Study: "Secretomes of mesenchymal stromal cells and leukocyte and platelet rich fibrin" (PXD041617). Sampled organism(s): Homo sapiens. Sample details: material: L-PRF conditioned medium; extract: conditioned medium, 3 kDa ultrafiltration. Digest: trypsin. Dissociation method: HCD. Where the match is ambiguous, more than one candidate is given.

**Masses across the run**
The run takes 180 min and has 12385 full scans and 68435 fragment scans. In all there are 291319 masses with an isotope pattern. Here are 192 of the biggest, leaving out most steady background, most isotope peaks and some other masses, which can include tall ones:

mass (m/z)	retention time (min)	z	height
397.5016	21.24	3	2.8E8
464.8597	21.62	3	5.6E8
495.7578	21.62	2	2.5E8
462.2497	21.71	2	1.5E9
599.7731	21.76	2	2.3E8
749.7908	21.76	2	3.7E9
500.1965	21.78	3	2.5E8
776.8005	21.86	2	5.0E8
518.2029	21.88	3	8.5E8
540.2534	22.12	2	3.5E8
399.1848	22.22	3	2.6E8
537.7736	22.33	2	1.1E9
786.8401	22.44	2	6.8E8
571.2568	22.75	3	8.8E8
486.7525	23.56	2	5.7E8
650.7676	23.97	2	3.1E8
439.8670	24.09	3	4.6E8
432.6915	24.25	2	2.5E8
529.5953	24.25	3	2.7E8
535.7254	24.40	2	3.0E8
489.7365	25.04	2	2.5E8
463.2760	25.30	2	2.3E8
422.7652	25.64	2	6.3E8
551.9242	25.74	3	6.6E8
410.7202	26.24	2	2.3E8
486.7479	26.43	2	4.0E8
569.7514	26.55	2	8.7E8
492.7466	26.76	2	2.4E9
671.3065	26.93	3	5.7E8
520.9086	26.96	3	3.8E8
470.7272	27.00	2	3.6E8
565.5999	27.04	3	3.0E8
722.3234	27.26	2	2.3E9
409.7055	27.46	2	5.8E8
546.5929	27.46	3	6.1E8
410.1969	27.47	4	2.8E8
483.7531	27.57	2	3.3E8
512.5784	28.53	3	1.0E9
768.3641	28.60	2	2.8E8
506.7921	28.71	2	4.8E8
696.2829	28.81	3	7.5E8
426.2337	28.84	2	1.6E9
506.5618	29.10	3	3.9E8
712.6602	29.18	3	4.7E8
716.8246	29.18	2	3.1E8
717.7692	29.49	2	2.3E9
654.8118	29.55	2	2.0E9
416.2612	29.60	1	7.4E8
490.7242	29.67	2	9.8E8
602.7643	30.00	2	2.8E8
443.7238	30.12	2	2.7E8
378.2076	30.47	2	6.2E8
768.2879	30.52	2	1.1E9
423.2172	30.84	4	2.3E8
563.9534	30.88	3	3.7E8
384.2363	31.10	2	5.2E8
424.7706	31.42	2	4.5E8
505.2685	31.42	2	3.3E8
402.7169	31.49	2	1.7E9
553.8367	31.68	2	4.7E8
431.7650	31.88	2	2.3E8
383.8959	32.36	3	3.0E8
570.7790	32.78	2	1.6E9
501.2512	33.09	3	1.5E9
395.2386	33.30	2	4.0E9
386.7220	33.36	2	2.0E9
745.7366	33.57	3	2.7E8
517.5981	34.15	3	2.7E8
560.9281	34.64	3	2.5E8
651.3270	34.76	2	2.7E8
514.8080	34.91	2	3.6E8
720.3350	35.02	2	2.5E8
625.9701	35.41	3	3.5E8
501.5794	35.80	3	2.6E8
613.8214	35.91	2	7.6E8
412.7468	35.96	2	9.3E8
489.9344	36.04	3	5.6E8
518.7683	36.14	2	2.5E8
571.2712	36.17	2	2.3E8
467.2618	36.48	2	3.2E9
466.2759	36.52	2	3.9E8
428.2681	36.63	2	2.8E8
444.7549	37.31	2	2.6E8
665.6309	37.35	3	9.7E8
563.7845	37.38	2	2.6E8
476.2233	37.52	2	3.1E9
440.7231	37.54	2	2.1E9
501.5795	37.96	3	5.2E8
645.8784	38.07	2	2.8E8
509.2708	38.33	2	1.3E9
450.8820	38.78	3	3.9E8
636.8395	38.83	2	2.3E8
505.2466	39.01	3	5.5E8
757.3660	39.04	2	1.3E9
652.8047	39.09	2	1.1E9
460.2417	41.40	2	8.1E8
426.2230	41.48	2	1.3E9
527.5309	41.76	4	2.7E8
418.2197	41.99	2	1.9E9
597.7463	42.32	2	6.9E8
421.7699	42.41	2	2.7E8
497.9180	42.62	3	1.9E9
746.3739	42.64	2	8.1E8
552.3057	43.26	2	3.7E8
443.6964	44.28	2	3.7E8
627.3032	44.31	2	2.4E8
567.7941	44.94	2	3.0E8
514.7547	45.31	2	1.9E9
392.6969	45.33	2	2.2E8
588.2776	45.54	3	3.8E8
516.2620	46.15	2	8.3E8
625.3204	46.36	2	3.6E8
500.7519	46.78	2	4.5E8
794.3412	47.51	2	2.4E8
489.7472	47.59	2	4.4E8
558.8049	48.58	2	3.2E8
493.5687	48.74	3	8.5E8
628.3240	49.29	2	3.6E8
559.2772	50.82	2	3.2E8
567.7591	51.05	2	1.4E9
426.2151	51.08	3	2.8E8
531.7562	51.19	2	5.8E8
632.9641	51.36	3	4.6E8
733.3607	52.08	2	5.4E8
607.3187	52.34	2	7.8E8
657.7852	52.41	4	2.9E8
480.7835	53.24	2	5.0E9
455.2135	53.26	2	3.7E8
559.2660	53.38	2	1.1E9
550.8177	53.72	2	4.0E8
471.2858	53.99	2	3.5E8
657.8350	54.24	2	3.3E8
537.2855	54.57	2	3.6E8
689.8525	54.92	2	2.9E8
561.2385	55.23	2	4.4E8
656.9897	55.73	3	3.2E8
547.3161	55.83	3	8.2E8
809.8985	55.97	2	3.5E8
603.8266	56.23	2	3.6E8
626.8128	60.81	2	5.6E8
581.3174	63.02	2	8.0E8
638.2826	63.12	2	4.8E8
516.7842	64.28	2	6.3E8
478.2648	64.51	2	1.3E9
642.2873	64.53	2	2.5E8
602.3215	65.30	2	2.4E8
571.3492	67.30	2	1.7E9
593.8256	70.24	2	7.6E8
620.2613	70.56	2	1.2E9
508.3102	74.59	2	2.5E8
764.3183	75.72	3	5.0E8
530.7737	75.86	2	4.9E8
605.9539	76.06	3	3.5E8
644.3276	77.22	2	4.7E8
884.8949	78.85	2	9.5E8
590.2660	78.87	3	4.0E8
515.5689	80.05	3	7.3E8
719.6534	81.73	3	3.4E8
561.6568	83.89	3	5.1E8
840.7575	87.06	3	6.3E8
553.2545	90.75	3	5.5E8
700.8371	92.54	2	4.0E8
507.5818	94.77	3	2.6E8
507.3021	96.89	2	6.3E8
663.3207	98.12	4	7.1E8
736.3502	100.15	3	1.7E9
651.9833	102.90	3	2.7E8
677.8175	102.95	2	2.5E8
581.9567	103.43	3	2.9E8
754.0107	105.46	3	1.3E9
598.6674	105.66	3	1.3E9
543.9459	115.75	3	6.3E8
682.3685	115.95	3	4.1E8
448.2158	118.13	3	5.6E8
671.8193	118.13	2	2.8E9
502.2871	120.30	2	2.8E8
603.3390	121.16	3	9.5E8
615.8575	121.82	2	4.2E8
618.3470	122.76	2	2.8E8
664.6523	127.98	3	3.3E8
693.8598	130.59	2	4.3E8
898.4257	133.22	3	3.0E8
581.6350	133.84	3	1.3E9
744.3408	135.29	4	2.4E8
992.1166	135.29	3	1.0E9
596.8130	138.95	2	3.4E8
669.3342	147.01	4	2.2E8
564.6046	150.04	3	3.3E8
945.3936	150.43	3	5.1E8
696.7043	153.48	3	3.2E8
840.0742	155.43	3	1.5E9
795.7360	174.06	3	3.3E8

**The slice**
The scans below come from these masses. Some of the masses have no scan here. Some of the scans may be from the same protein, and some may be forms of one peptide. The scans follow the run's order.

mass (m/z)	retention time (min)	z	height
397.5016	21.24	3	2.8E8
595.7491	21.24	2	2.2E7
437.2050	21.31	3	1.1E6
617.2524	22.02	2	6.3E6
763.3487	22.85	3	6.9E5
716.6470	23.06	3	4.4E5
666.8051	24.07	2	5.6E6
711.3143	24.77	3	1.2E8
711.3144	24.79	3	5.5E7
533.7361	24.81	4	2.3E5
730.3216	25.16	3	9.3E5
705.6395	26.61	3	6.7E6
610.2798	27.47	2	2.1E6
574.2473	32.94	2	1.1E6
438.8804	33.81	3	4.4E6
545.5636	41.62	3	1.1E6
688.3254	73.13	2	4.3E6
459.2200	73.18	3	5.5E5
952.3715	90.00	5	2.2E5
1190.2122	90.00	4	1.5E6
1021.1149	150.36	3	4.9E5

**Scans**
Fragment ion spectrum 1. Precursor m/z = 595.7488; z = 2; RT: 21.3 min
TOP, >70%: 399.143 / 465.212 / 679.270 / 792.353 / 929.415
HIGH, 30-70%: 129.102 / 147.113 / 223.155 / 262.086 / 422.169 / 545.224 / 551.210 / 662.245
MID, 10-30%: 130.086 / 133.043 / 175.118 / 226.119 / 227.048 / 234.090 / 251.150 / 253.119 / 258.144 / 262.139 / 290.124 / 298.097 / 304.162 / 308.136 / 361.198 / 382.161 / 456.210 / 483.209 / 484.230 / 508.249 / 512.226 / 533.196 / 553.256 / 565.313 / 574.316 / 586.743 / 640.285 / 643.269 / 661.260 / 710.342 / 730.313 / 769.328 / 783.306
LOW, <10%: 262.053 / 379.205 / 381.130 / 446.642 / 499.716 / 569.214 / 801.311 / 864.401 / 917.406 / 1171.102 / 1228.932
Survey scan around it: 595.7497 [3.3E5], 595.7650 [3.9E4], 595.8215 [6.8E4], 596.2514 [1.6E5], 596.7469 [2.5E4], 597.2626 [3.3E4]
Top candidate: TC[+57.0215]HIQEC[+57.0215]DK
How sure: confident
Marked peaks: y7^2 (465.212); y6 (792.353); b3 (399.143); y5 (679.270); y7 (929.415); y1-18 (129.102); y5-17 (662.245); y1 (147.113); y4 (551.210); y8^2 (545.224); b2 (262.086); int. HI-28 (223.155); y3 (422.169); y1-17 (130.086); y2 (262.139); int. HI (251.150); int. C[+57.0215]H (298.097); precursor-18^2 (586.743); b4 (512.226); b5 (640.285); imm. C(cam) (133.043); a2 (234.090); y5-18 (661.260); y4-18 (533.196); int. HIQE (508.249); b6 (769.328); a4 (484.230); int. HIQ (379.205); b3-18 (381.130)

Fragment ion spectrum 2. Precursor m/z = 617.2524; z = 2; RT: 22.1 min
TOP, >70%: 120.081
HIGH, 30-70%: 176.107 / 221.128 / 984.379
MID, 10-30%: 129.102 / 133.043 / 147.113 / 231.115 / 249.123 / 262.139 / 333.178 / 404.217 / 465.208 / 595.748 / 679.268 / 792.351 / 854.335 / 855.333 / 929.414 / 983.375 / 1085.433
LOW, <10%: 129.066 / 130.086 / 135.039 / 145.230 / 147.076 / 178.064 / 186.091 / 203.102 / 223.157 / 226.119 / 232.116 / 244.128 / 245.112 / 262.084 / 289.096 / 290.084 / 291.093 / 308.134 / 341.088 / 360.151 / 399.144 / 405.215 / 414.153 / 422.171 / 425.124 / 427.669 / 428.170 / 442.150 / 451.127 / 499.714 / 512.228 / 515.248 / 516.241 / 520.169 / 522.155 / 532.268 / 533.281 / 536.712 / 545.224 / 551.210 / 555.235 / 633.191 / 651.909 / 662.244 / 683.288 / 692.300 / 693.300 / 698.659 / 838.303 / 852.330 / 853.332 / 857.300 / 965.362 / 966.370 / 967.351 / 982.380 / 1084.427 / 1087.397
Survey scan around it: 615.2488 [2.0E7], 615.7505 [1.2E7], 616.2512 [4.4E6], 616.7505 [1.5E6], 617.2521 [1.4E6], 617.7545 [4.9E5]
Compared with scan 1, the neutral mass is about 43.01 Da heavier. Shared peaks include scan 1's y2, y3, y4, y5, y6, y7, y7^2 and y8^2. Moved by the same mass: that scan's b3 to 442.150, b4 to 555.235, b5 to 683.288.
Top candidate: [+43.0058]-TC[+57.0215]HIQEC[+57.0215]DK
How sure: probable
Marked peaks: y1 (147.113); y2 (262.139); y1-18 (129.102); y6 (792.351); y5 (679.268); y7^2 (465.208); imm. C(cam) (133.043); y7 (929.414); y1-17 (130.086); y5-17 (662.244); y4 (551.210); y8^2 (545.224); b3 (442.150); y3 (422.171); b4 (555.235); y2-18 (244.128); y8-17^2 (536.712); y2-17 (245.112); b8 (1087.397); a3 (414.153); b5 (683.288)

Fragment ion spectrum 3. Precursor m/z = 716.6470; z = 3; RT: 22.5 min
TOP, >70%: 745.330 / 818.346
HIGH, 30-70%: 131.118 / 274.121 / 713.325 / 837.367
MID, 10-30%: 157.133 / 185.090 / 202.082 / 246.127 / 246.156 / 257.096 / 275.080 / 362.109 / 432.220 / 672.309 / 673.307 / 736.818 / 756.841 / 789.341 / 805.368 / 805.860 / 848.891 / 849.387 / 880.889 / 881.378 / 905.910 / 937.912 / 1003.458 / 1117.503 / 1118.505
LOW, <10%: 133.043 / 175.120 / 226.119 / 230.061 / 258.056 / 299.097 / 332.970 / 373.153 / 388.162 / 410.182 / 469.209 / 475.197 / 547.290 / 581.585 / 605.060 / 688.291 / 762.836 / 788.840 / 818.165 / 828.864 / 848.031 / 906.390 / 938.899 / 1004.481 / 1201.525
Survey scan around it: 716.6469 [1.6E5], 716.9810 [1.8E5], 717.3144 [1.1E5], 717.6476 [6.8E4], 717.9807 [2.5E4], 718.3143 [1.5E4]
Top candidate: LC[+57.0215]NSPSPQM[+15.9949]NGKPC[+57.0215]EGEAR
How sure: confident
Marked peaks: y7 (818.346); y13^2 (745.330); y15^2 (837.367); b2 (274.121); y13-64^2 (713.325); y15-64^2 (805.368); y2 (246.156); y16^2 (880.889); int. C[+57.0215]N (275.080); y14-64^2 (756.841); int. C[+57.0215]NS (362.109); y17^2 (937.912); y9 (1003.458); y16-64^2 isotope (849.387); y10 isotope (1118.505); y10 (1117.503); y4 (432.220); y17-64^2 (905.910); int. NS (202.082); int. SP (185.090); y16-64^2 (848.891); a2 (246.127); y14^2 isotope (789.341); int. PQM[+15.9949]NGK (672.309); y13-17^2 (736.818); y14^2 (788.840); b4 (475.197); imm. C(cam) (133.043); y15-17^2 (828.864); int. PQ (226.119); b3 (388.162); y12-17^2 (688.291); y1 (175.120); int. PQM[+15.9949] (373.153)

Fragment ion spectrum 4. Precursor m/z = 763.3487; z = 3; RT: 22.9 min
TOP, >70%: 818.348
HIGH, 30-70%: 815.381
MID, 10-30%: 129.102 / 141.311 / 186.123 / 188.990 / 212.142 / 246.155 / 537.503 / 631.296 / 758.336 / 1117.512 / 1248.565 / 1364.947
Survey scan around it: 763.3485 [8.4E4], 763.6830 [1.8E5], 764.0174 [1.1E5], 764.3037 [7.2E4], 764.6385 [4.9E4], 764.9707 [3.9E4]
Compared with scan 3, the neutral mass is about 140.11 Da heavier. Shared peaks include scan 3's y2, y7 and y10.
Top candidate: RLC[+57.0215]NSPSPQMNGKPC[+57.0215]EGEAR
How sure: probable
Marked peaks: y7 (818.348); b7 (815.381); y11 (1248.565); b5 (631.296); y10 (1117.512); y2 (246.155); int. GK (186.123)

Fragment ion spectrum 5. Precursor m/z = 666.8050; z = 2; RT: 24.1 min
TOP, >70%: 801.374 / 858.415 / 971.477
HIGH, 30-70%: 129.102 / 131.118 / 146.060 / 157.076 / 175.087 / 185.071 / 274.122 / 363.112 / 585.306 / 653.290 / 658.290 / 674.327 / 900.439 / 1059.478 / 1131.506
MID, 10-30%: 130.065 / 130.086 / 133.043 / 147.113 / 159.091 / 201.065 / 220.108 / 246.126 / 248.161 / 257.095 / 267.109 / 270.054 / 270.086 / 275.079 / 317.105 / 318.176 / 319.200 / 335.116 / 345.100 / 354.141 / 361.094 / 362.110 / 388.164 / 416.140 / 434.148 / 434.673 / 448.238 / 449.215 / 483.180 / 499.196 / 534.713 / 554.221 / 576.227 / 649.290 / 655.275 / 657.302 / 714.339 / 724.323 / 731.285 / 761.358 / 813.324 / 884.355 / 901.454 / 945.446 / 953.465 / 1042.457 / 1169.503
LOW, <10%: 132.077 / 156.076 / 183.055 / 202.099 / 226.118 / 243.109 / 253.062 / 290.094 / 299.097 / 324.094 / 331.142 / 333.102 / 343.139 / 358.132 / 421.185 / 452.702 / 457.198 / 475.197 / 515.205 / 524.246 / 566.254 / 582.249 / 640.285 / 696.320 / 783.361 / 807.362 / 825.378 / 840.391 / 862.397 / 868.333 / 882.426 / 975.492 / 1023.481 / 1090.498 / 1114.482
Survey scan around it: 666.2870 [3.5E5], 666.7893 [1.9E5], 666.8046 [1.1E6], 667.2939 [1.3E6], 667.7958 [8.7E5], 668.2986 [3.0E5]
Relative to scan 3, the neutral mass is about 815.32 Da lighter. Shared peaks include scan 3's b2, b3 and b4.
Top candidate: LC[+57.0215]NSPSPQMNGK
How sure: confident
Marked peaks: y8 (858.415); precursor-17^2 (658.290); y6 (674.327); b2 (274.122); y1-18 (129.102); y10 (1059.478); y1 (147.113); y9 (945.446); imm. C(cam) (133.043); a2 (246.126); y10-17 (1042.457); y7 (761.358); y1-17 (130.086); y3 (318.176); y4 (449.215); b3 (388.164); y6-17 (657.302); int. C[+57.0215]NS (362.110); y8-18 (840.391); b4 (475.197)

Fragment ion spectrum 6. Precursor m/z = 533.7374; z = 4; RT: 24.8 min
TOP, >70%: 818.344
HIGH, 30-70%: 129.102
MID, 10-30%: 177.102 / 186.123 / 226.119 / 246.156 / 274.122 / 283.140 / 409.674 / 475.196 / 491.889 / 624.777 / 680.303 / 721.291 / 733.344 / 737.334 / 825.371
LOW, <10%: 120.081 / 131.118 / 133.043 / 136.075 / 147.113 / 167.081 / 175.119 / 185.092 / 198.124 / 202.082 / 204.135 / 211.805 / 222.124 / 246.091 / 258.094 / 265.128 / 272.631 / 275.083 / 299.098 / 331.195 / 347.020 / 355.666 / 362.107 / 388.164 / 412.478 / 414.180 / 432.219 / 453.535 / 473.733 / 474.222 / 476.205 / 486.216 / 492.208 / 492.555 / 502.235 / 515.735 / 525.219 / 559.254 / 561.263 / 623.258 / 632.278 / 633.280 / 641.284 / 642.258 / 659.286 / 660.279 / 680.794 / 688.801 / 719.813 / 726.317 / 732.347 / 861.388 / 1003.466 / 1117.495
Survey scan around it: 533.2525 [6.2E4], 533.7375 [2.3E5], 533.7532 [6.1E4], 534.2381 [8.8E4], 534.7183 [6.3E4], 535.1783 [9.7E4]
Compared with scan 3, this peptide measures about 16.00 Da lighter. Shared peaks include that scan's b3, b4, y1, y2, y4, y7, y9 and y10. Moved by the same mass, divided by the ion's charge: scan 3's y13^2 to 737.334.
Top candidate: LC[+57.0215]NSPSPQMNGKPC[+57.0215]EGEAR
How sure: confident
Marked peaks: y7 (818.344); int. PQ (226.119); b4 (475.196); y11^2 (624.777); y13^3 (491.889); y7^2 (409.674); y2 (246.156); b2 (274.122); y13^2 (737.334); int. GK (186.123); y6 (721.291); y12^2 (688.801); y4 (432.219); b6-17 (642.258); y10^2 (559.254); y1 (175.119); y9 (1003.466); int. PQ-28 (198.124); y10 (1117.495); int. C[+57.0215]N (275.083); int. NS (202.082); b3 (388.164); y5 (561.263); y9^2 (502.235); b6 (659.286); imm. C(cam) (133.043); int. SP-18 (167.081); int. SP (185.092); int. MN (246.091)

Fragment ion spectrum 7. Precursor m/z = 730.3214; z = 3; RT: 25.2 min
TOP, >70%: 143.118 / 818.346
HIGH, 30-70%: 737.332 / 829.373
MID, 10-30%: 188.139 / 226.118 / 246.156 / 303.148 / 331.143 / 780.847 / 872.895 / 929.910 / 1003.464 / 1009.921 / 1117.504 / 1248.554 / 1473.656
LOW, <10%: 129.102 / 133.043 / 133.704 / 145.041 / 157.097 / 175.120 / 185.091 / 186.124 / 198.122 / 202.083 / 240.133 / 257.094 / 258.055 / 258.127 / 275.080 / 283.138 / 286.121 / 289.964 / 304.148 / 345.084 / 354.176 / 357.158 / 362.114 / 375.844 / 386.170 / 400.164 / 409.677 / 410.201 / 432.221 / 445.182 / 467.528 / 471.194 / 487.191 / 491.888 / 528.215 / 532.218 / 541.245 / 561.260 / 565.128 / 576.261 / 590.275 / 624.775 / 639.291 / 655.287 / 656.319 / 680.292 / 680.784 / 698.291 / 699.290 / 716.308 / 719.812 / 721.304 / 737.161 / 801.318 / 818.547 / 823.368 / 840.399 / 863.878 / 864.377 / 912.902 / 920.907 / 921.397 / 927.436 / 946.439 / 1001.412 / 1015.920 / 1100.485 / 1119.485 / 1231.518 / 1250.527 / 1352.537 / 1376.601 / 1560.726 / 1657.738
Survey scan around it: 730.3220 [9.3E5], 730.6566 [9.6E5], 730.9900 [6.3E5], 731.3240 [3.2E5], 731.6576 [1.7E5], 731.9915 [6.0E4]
Against scan 6, the neutral mass is about 57.02 Da heavier. The peaks in common include scan 6's y4, y5, y7, y7^2, y9, y10, y11^2 and y13^2. Moved by the same mass: that scan's b2 to 331.143, b3 to 445.182, b4 to 532.218, b6 to 716.308.
Top candidate: [+57.0215]-LC[+57.0215]NSPSPQMNGKPC[+57.0215]EGEAR
How sure: probable
Marked peaks: a1 (143.118); y7 (818.346); y13^2 (737.332); y15^2 (829.373); b2 (331.143); y10 (1117.504); a2 (303.148); y16^2 (872.895); y18^2 (1009.921); y14^2 (780.847); y17^2 (929.910); y9 (1003.464); y2 (246.156); y11 (1248.554); int. PQ (226.118); y13 (1473.656); int. C[+57.0215]NS (362.114); int. PQMNGK (656.319); y17-17^2 (921.397); b4 (532.218); b3 (445.182); int. C[+57.0215]N (275.080); y4 (432.221); imm. C(cam) (133.043); int. SP (185.091); y18-17^2 (1001.412); y8 (946.439); y12-17^2 (680.292); int. PQM (357.158); y11^2 (624.775); y16-17^2 (864.377); y5 (561.260); y1 (175.120); int. PSPQ (410.201); y12 (1376.601); b6 (716.308); y10-17 (1100.485); int. GK (186.124); y16-18^2 (863.878); y7^2 (409.677); y7-17 (801.318); int. SP-28 (157.097); y11-17 (1231.518); int. NS (202.083); y17-18^2 (920.907); y15 (1657.738); int. PSPQMN (655.287); int. PSPQM (541.245); b6-18 (698.291); int. PQ-28 (198.122)

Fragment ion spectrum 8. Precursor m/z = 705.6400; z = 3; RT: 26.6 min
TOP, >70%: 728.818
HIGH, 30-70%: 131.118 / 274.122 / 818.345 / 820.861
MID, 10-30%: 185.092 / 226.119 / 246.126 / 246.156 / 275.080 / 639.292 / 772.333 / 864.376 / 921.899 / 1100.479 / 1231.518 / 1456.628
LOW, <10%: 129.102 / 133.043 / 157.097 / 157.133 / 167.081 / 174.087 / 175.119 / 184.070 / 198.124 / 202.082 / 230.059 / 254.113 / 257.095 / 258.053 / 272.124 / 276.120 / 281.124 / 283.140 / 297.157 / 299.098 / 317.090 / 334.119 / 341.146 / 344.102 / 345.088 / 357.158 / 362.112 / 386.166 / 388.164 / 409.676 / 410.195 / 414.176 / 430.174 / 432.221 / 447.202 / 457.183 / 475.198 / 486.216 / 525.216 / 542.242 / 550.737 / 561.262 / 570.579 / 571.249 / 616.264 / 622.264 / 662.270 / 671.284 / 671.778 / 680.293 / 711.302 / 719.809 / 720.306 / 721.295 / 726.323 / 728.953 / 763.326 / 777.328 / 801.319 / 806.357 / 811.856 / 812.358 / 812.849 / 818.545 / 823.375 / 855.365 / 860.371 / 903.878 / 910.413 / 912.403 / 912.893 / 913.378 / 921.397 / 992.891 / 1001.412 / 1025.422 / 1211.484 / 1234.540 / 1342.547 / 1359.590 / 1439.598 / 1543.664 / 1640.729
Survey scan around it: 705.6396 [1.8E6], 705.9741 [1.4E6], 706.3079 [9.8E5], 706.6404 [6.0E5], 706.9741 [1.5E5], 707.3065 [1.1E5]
Relative to scan 6, this peptide measures about 17.02 Da lighter. Shared peaks include that scan's b4, y1, y2, y4, y5, y6, y7 and y7^2. Moved by the same mass, divided by the ion's charge: that scan's y10 to 1100.479, y10^2 to 550.737, y11^2 to 616.264, y12^2 to 680.293, y13^2 to 728.818.
Top candidate: LC[+57.0215]NSPSPQMN[-17.0265]GKPC[+57.0215]EGEAR
How sure: likely
Marked peaks: y13^2 (728.818); y7 (818.345); y15^2 (820.861); b2 (274.122); y14^2 (772.333); y11 (1231.518); int. PQMN[-17.0265]GK (639.292); y13 (1456.628); y16^2 (864.376); y2 (246.156); y10 (1100.479); int. PQ (226.119); y17^2 isotope (921.899); int. C[+57.0215]N (275.080); int. SP (185.092); a2 (246.126); y17^2 (921.397); int. C[+57.0215]NS (362.112); y4 (432.221); y12^2 (680.293); int. SP-28 (157.097); y12-17^2 (671.778); b3 (388.164); y17-17^2 (912.893); int. NS (202.082); y7^2 (409.676); y11^2 (616.264); int. N[-17.0265]GK (283.140); imm. C(cam) (133.043); y6 (721.295); b4 (475.198); y14 (1543.664); y1 (175.119); y16-18^2 (855.365); y13-17^2 (720.306); y14-18^2 (763.326); y15-18^2 isotope (812.358); y18^2 (1001.412); y5 (561.262); y15-18^2 (811.856); int. NS-28 (174.087); int. PQ-28 (198.124); int. SP-18 (167.081); int. C[+57.0215]NS-18 (344.102); y10^2 (550.737); int. SPS-18 (254.113); y13-18^2 (719.809); a4 (447.202); int. SPS (272.124); int. NS-18 (184.070); y18-17^2 (992.891); b4-18 (457.183); y12-17 (1342.547); y12-18^2 (671.284); int. PQM (357.158); y13-17 (1439.598); y7-17 (801.319); int. NSPS (386.166)

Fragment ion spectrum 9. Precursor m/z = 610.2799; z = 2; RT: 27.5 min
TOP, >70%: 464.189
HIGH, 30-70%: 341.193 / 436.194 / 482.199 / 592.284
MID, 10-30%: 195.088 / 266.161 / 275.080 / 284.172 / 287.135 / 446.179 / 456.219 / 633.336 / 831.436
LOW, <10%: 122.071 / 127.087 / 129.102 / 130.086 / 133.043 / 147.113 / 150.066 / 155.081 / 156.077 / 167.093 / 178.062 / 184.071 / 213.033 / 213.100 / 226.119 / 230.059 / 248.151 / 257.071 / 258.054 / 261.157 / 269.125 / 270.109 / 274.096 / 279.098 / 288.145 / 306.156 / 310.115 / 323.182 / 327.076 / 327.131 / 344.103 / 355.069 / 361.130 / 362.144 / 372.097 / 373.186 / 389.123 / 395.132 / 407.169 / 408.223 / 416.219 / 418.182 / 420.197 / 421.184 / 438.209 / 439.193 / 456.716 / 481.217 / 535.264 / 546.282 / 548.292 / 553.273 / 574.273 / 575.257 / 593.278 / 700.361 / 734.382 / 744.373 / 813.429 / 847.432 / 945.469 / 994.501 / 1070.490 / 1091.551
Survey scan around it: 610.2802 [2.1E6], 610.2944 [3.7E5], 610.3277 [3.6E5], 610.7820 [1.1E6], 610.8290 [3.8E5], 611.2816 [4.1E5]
Top candidate: C[+57.0215]NNPTPQFGGK
How sure: confident
Marked peaks: y6 (633.336); y8 (831.436); b2 (275.080); a1 (133.043); y1-18 (129.102); y4 (408.223); b3 (389.123); b2-17 (258.054); b3-17 (372.097); y1 (147.113); y9 (945.469); y7 (734.382); y3 (261.157); y8-18 (813.429); b2-18 (257.071); y8^2 (416.219); a3 (361.130); y1-17 (130.086)

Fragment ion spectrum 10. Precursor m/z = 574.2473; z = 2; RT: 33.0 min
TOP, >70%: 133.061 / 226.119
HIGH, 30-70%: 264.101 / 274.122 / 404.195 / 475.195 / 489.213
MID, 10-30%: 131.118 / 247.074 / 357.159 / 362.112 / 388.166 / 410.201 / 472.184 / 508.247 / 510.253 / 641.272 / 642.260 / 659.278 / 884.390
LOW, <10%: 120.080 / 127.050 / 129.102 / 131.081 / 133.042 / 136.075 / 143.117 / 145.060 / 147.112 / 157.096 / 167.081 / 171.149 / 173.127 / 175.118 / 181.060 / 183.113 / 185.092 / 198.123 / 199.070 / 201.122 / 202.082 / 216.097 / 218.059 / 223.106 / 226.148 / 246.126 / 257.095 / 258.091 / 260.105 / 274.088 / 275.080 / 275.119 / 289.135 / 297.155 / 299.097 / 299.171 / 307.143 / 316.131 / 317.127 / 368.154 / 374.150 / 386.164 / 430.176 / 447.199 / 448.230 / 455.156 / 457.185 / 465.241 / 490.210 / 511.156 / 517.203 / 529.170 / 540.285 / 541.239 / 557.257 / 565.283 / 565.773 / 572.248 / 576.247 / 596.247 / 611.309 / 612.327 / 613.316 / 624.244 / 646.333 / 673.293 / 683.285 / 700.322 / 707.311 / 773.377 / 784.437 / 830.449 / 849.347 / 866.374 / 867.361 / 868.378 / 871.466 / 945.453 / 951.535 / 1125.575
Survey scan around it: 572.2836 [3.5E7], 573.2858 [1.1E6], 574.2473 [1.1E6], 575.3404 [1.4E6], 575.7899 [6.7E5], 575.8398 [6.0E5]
Against scan 5, the neutral mass is about 185.12 Da lighter. The peaks in common include scan 5's b2, b3 and b4. Shifted by that mass: scan 5's y3 to 133.061 (y1 here), y4 to 264.101 (y2 here), y6 to 489.213 (y4 here), y7 to 576.247 (y5 here), y8 to 673.293 (y6 here).
Top candidate: LC[+57.0215]NSPSPQMN
How sure: confident
Marked peaks: y1 (133.061); int. PQ (226.119); b2 (274.122); y2 (264.101); y4 (489.213); b4 (475.195); b6 (659.278); y4-17 (472.184); b6-18 (641.272); int. PSPQ (410.201); b6-17 (642.260); int. PQM (357.159); b8 (884.390); b3 (388.166); y2-17 (247.074); int. C[+57.0215]NS (362.112); int. SP (185.092); b8-17 (867.361); int. PQ-28 (198.123); int. NS (202.082); y6 (673.293); int. C[+57.0215]N (275.080); b4-18 (457.185); b8-18 (866.374); a2 (246.126); b5 (572.248); a4 (447.199); int. SP-18 (167.081); y3-18 (374.150); y5 (576.247); imm. C(cam) (133.042); int. QM (260.105); int. NSPS (386.164); int. SP-28 (157.096)

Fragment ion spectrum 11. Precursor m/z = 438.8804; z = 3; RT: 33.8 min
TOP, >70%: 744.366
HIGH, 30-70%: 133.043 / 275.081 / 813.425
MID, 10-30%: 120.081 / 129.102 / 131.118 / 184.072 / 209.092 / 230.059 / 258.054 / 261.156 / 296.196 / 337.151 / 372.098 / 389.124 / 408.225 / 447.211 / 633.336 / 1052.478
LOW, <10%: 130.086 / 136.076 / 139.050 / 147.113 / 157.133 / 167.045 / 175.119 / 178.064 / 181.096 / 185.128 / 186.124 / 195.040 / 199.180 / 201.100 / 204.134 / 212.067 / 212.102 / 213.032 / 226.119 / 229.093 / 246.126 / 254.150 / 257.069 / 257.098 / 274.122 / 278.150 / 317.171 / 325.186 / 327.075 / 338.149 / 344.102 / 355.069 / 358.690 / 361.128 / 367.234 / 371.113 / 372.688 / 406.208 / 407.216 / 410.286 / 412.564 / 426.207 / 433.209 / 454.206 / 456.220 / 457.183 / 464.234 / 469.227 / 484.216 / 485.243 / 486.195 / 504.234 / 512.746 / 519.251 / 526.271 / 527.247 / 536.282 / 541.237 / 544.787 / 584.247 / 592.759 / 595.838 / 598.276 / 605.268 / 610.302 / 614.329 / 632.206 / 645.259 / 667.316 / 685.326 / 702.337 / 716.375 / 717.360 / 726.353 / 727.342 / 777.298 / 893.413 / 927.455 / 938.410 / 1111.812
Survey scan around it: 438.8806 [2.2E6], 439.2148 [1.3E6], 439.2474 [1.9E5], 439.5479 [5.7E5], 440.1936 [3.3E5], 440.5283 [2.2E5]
Compared with scan 9, the neutral mass is about 95.07 Da heavier. Recurring here: scan 9's y1, y3, y4 and y6.
Top candidate: LC[+57.0215]NNPT[-18.0106]PQFGGK
How sure: probable
Marked peaks: y8 (813.425); imm. C(cam) (133.043); y4 (408.225); imm. F (120.081); y6 (633.336); y3 (261.156); y1-18 (129.102); int. C[+57.0215]NN (389.124); y10-17^2 (512.746); y1 (147.113); y2 (204.134); y1-17 (130.086); y7 (716.375); b2 (274.122); a2 (246.126); y5 (536.282); y8^2 (407.216); y7^2 (358.690); y5-17 (519.251); y9^2 (464.234); y11-17^2 (592.759); y2-18 (186.124); int. PT[-18.0106]PQ (406.208); int. T[-18.0106]PQF (456.220); precursor-17^3 (433.209); int. PT[-18.0106]PQFG (610.302); y6^2 (317.171); int. PT[-18.0106]P (278.150)

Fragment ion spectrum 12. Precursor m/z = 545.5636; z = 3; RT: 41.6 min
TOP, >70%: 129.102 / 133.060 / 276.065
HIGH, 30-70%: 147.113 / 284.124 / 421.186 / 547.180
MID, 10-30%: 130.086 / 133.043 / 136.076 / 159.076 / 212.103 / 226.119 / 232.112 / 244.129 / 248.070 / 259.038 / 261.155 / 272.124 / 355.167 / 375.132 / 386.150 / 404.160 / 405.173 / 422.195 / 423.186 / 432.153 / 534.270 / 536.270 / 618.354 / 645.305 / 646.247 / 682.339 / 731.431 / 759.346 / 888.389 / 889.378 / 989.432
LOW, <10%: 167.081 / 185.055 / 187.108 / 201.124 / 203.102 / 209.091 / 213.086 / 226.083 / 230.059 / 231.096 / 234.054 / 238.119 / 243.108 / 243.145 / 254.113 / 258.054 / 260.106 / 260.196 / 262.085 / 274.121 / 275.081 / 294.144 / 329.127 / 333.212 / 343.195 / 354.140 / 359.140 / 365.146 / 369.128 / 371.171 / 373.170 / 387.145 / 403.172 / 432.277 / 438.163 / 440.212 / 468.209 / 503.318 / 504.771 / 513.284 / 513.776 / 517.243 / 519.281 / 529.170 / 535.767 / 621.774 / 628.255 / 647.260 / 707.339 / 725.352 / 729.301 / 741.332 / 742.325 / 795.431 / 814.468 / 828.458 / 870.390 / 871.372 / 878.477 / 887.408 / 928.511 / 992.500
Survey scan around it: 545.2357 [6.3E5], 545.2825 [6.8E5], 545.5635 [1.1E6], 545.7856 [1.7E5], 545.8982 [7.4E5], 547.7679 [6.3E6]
Top candidate: DC[+57.0215]VGDVTEN[-17.0265]QIC[+57.0215]NK
How sure: possible
Alternatives: DC[+57.0215]VGDVTENQ[-17.0265]IC[+57.0215]NK - unlikely
The site of the modification is ambiguous.
Marked peaks for the leading candidate: b2 (276.065); y1-18 (129.102); y3 (421.186); b5 (547.180); y1 (147.113); int. VGD (272.124); b3 (375.132); a2 (248.070); y3-17 (404.160); y7 (888.389); imm. C(cam) (133.043); y6 (759.346); y1-17 (130.086); y2 (261.155); b4 (432.153); y4 (534.270); y2-17 (244.129); y5-17 (645.305); y8 (989.432); b6 (646.247); y3-18 (403.172); int. GDVT (373.170); b5-18 (529.170); y11-18^2 (621.774); y4-17 (517.243); y2-18 (243.145); int. EN[-17.0265]QI (468.209); b2-18 (258.054)

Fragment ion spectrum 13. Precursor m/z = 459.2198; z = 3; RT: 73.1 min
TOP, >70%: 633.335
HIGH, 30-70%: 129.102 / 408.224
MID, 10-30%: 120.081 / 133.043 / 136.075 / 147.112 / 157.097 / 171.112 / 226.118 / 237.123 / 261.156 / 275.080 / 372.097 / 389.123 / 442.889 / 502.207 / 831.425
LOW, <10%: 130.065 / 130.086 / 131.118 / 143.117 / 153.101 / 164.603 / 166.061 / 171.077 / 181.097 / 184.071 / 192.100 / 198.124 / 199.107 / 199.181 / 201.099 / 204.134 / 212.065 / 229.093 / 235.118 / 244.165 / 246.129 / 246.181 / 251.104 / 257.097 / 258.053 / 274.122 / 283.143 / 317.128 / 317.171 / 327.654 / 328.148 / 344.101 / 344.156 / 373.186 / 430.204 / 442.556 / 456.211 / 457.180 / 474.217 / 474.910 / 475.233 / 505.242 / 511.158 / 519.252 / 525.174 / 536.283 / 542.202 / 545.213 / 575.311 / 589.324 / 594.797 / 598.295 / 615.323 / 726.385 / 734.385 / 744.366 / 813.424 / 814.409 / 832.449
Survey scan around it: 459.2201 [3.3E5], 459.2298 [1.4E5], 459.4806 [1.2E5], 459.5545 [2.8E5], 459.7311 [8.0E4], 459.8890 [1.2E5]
Relative to scan 11, this peptide measures about 61.02 Da heavier. Shared peaks include that scan's y1, y2, y3, y4, y5, y6 and y6^2.
Top candidate: [+43.0058]-LC[+57.0215]NNPTPQFGGK
How sure: probable
Marked peaks: y6 (633.335); a1 (129.102); y4 (408.224); int. PQ (226.118); imm. F (120.081); int. PT-28 (171.112); imm. C(cam) (133.043); b1 (157.097); int. C[+57.0215]N (275.080); int. C[+57.0215]NN (389.123); y3 (261.156); y1 (147.112); y1-17 (130.086); int. PQF (373.186); y5-17 (519.252); y8-18 (813.424); y2 (204.134); y5 (536.283); int. NN (229.093); y6^2 (317.171); int. PT (199.107); b2 (317.128); b4 (545.213); int. PQ-28 (198.124); y8-17 (814.409); int. NN-28 (201.099); y7 (734.385); int. PT-18 (181.097)

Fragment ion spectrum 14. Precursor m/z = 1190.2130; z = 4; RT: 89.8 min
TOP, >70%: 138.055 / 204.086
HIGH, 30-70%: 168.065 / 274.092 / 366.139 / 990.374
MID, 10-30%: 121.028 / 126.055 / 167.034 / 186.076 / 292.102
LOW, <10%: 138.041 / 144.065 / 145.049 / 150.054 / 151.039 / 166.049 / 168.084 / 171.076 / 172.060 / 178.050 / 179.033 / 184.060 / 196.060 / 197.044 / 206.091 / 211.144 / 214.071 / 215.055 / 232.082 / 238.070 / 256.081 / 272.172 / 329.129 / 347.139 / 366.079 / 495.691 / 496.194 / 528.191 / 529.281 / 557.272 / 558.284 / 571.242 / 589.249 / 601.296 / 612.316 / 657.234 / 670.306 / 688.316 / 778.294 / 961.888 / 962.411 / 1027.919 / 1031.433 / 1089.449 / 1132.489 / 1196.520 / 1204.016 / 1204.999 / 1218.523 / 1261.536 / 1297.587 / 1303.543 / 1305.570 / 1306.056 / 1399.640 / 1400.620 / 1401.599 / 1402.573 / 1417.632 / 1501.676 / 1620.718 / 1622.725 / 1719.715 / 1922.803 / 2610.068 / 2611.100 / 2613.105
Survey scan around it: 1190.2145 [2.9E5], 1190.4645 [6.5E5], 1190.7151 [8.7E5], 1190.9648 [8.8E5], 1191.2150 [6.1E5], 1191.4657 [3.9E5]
Top candidate: VSC[+57.0215]PIMPC[+57.0215]SNATVPDGEC[+57.0215]C[+57.0215]PR plus an N-glycan near 2351 Da; its composition is open
How sure: probable
Marked peaks: oxonium HexNAc (204.086); oxonium HexNAc fragment (138.055); oxonium HexHexNAc (366.139); oxonium HexNAc-2H2O (168.065); y8 (990.374); oxonium HexNAc-H2O (186.076); oxonium Hex2HexNAc (528.191); b6 (688.316); y6 (778.294); oxonium HexNAc fragment (144.065); b5 (557.272); y9 (1089.449); b6-18 (670.306); b13 (1417.632); b3-18 (329.129); y15 (1719.715); a5 (529.281); y2 (272.172); y11 (1261.536); b13-18 (1399.640); Y0^2 (1204.016); b3 (347.139); y8^2 (495.691); b13-17 (1400.620); Y1 (2610.068); int. PI (211.144)

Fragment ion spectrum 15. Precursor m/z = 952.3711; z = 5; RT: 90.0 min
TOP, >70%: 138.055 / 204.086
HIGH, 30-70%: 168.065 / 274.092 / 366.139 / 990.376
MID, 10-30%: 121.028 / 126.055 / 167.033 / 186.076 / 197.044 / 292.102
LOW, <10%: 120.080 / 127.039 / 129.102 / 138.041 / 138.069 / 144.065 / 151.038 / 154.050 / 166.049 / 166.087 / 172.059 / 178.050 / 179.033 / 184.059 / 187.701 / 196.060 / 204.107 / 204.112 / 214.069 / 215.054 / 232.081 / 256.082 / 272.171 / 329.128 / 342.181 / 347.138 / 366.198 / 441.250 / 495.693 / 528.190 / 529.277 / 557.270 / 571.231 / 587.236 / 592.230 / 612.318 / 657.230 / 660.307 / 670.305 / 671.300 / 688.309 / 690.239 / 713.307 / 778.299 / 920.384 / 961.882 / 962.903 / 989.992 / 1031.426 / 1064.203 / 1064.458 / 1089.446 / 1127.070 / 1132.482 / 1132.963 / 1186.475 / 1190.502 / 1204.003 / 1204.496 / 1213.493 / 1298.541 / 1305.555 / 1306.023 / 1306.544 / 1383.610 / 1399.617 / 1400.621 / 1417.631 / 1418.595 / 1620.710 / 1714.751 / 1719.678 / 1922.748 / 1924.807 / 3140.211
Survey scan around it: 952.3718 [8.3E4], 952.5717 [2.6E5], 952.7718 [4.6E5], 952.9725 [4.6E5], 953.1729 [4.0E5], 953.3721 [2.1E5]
Top candidate: VSC[+57.0215]PIMPC[+57.0215]SNATVPDGEC[+57.0215]C[+57.0215]PR plus an N-glycan near 2351 Da; its composition is open
How sure: probable
Marked peaks: oxonium HexNAc (204.086); oxonium HexNAc fragment (138.055); oxonium HexHexNAc (366.139); oxonium HexNAc-2H2O (168.065); y8 (990.376); oxonium HexNAc-H2O (186.076); b6 (688.309); y6 (778.299); y8^2 (495.693); oxonium HexNAc fragment (144.065); oxonium Hex2HexNAc (528.190); b5 (557.270); y9 (1089.446); b6-18 (670.305); y10 (1190.502); b3-18 (329.128); Y0^2 isotope (1204.496); b13 (1417.631); b13-17 (1400.621); a5 (529.277); y4 (592.230); b3 (347.138); Y1^2 (1305.555); b13-18 (1399.617); y15 (1719.678); Y0^2 (1204.003); int. PIM (342.181); y2 (272.171); y10-17^2 (587.236)

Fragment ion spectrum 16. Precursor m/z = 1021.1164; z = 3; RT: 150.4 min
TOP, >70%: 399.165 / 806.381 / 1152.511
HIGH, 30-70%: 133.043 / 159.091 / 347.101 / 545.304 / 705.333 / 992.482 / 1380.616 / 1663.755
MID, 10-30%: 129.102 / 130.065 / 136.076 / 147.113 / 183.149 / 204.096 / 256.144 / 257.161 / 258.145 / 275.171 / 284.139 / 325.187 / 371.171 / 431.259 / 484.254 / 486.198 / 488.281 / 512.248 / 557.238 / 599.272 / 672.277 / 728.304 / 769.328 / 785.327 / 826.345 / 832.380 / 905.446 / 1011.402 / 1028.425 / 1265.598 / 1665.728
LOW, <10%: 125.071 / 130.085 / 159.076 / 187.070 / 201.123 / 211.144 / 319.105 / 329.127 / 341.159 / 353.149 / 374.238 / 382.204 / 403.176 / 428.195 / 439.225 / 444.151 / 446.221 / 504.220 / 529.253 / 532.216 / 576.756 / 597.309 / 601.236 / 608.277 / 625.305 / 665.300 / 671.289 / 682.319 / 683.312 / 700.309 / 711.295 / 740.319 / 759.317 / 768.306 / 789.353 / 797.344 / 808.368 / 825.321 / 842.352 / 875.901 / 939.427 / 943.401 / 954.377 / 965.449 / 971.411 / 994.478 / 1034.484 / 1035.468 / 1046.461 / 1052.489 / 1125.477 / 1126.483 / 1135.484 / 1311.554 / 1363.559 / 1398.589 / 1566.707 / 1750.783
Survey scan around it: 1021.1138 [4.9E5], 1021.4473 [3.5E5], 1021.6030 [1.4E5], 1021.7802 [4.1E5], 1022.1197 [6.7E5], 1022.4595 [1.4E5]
Top candidate: DAC[+57.0215]PINGGWGPWSPWDIC[+57.0215]SVTC[+57.0215]GGGVQK
How sure: confident
Marked peaks: y8 (806.381); y11 (1152.511); int. PWD (399.165); y10 (992.482); imm. C(cam) (133.043); y7 (705.333); b3 (347.101); y13 (1380.616); y6 (545.304); y15 (1663.755); imm. W (159.091); y9 (905.446); int. SPWD (486.198); int. PW (284.139); y12 (1265.598); y15^2 (832.380); int. PW-28 (256.144); int. C[+57.0215]PI (371.171); int. PI-28 (183.149); int. PIN (325.187); y2 (275.171); int. PWDI (512.248); y1 (147.113); y4 (431.259); b5 (557.238); b10 (1028.425); y2-17 (258.145); y5 (488.281); int. PWSPWD (769.328); y2-18 (257.161); b7 (728.304); b8 (785.327); y1-18 (129.102); int. PWDIC[+57.0215] (672.277); b10-17 (1011.402); b9 (971.411); b8-17 (768.306); int. GPWS (428.195); b2 (187.070); b4 (444.151); b6 (671.289); b9-17 (954.377); y1-17 (130.085); int. WGP (341.159); y14 (1566.707); b13 (1398.589); a3 (319.105); y16 (1750.783); a2 (159.076); int. PINGGW (625.305); y16^2 (875.901); y11-17 (1135.484); int. PWDIC[+57.0215]S (759.317); y11^2 (576.756); a7 (700.309); int. AC[+57.0215]P (329.127); int. VT (201.123); b11 isotope (1126.483); b11 (1125.477); int. PI (211.144); y3 (374.238); a9 (943.401); y8-17 (789.353); b12 (1311.554)

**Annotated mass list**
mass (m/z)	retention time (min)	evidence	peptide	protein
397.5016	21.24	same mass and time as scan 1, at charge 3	TC[+57.0215]HIQEC[+57.0215]DK	THBS1
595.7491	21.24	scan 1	TC[+57.0215]HIQEC[+57.0215]DK	THBS1
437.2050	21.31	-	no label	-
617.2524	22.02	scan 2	[+43.0058]-TC[+57.0215]HIQEC[+57.0215]DK	THBS1
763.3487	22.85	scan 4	RLC[+57.0215]NSPSPQMNGKPC[+57.0215]EGEAR	THBS1
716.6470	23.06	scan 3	LC[+57.0215]NSPSPQM[+15.9949]NGKPC[+57.0215]EGEAR	THBS1
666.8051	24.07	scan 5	LC[+57.0215]NSPSPQMNGK	THBS1
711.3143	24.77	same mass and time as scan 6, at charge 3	LC[+57.0215]NSPSPQMNGKPC[+57.0215]EGEAR	THBS1
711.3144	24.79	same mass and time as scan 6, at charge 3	LC[+57.0215]NSPSPQMNGKPC[+57.0215]EGEAR	THBS1
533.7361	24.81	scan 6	LC[+57.0215]NSPSPQMNGKPC[+57.0215]EGEAR	THBS1
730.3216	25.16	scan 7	[+57.0215]-LC[+57.0215]NSPSPQMNGKPC[+57.0215]EGEAR	THBS1
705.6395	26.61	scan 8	LC[+57.0215]NSPSPQMN[-17.0265]GKPC[+57.0215]EGEAR (uncertain)	THBS1, if the peptide is right
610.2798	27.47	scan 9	C[+57.0215]NNPTPQFGGK	THBS1
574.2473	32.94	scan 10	LC[+57.0215]NSPSPQMN	THBS1
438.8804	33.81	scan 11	LC[+57.0215]NNPT[-18.0106]PQFGGK	THBS1
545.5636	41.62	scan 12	DC[+57.0215]VGDVTEN[-17.0265]QIC[+57.0215]NK (only a guess)	THBS1, if the peptide is right
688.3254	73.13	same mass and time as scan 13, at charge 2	[+43.0058]-LC[+57.0215]NNPTPQFGGK	THBS1
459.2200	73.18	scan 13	[+43.0058]-LC[+57.0215]NNPTPQFGGK	THBS1
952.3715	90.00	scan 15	VSC[+57.0215]PIMPC[+57.0215]SNATVPDGEC[+57.0215]C[+57.0215]PR with an N-glycan of about 2351 Da, composition not settled	THBS1
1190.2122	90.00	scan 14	VSC[+57.0215]PIMPC[+57.0215]SNATVPDGEC[+57.0215]C[+57.0215]PR plus an N-glycan near 2351 Da; its composition is open	THBS1
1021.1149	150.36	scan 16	DAC[+57.0215]PINGGWGPWSPWDIC[+57.0215]SVTC[+57.0215]GGGVQK	THBS1

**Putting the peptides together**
- Scans 1, 2, 3, 4, 5, 6, 7, 9, 10, 11, 13, 14, 15 and 16: 9 peptides of Thrombospondin-1 (THBS1, P07996). These scans cover residues 351-371, 422-430, 460-479, 487-514 and 518-529 of its 1170 residues. Scans 8 and 12 may belong here too.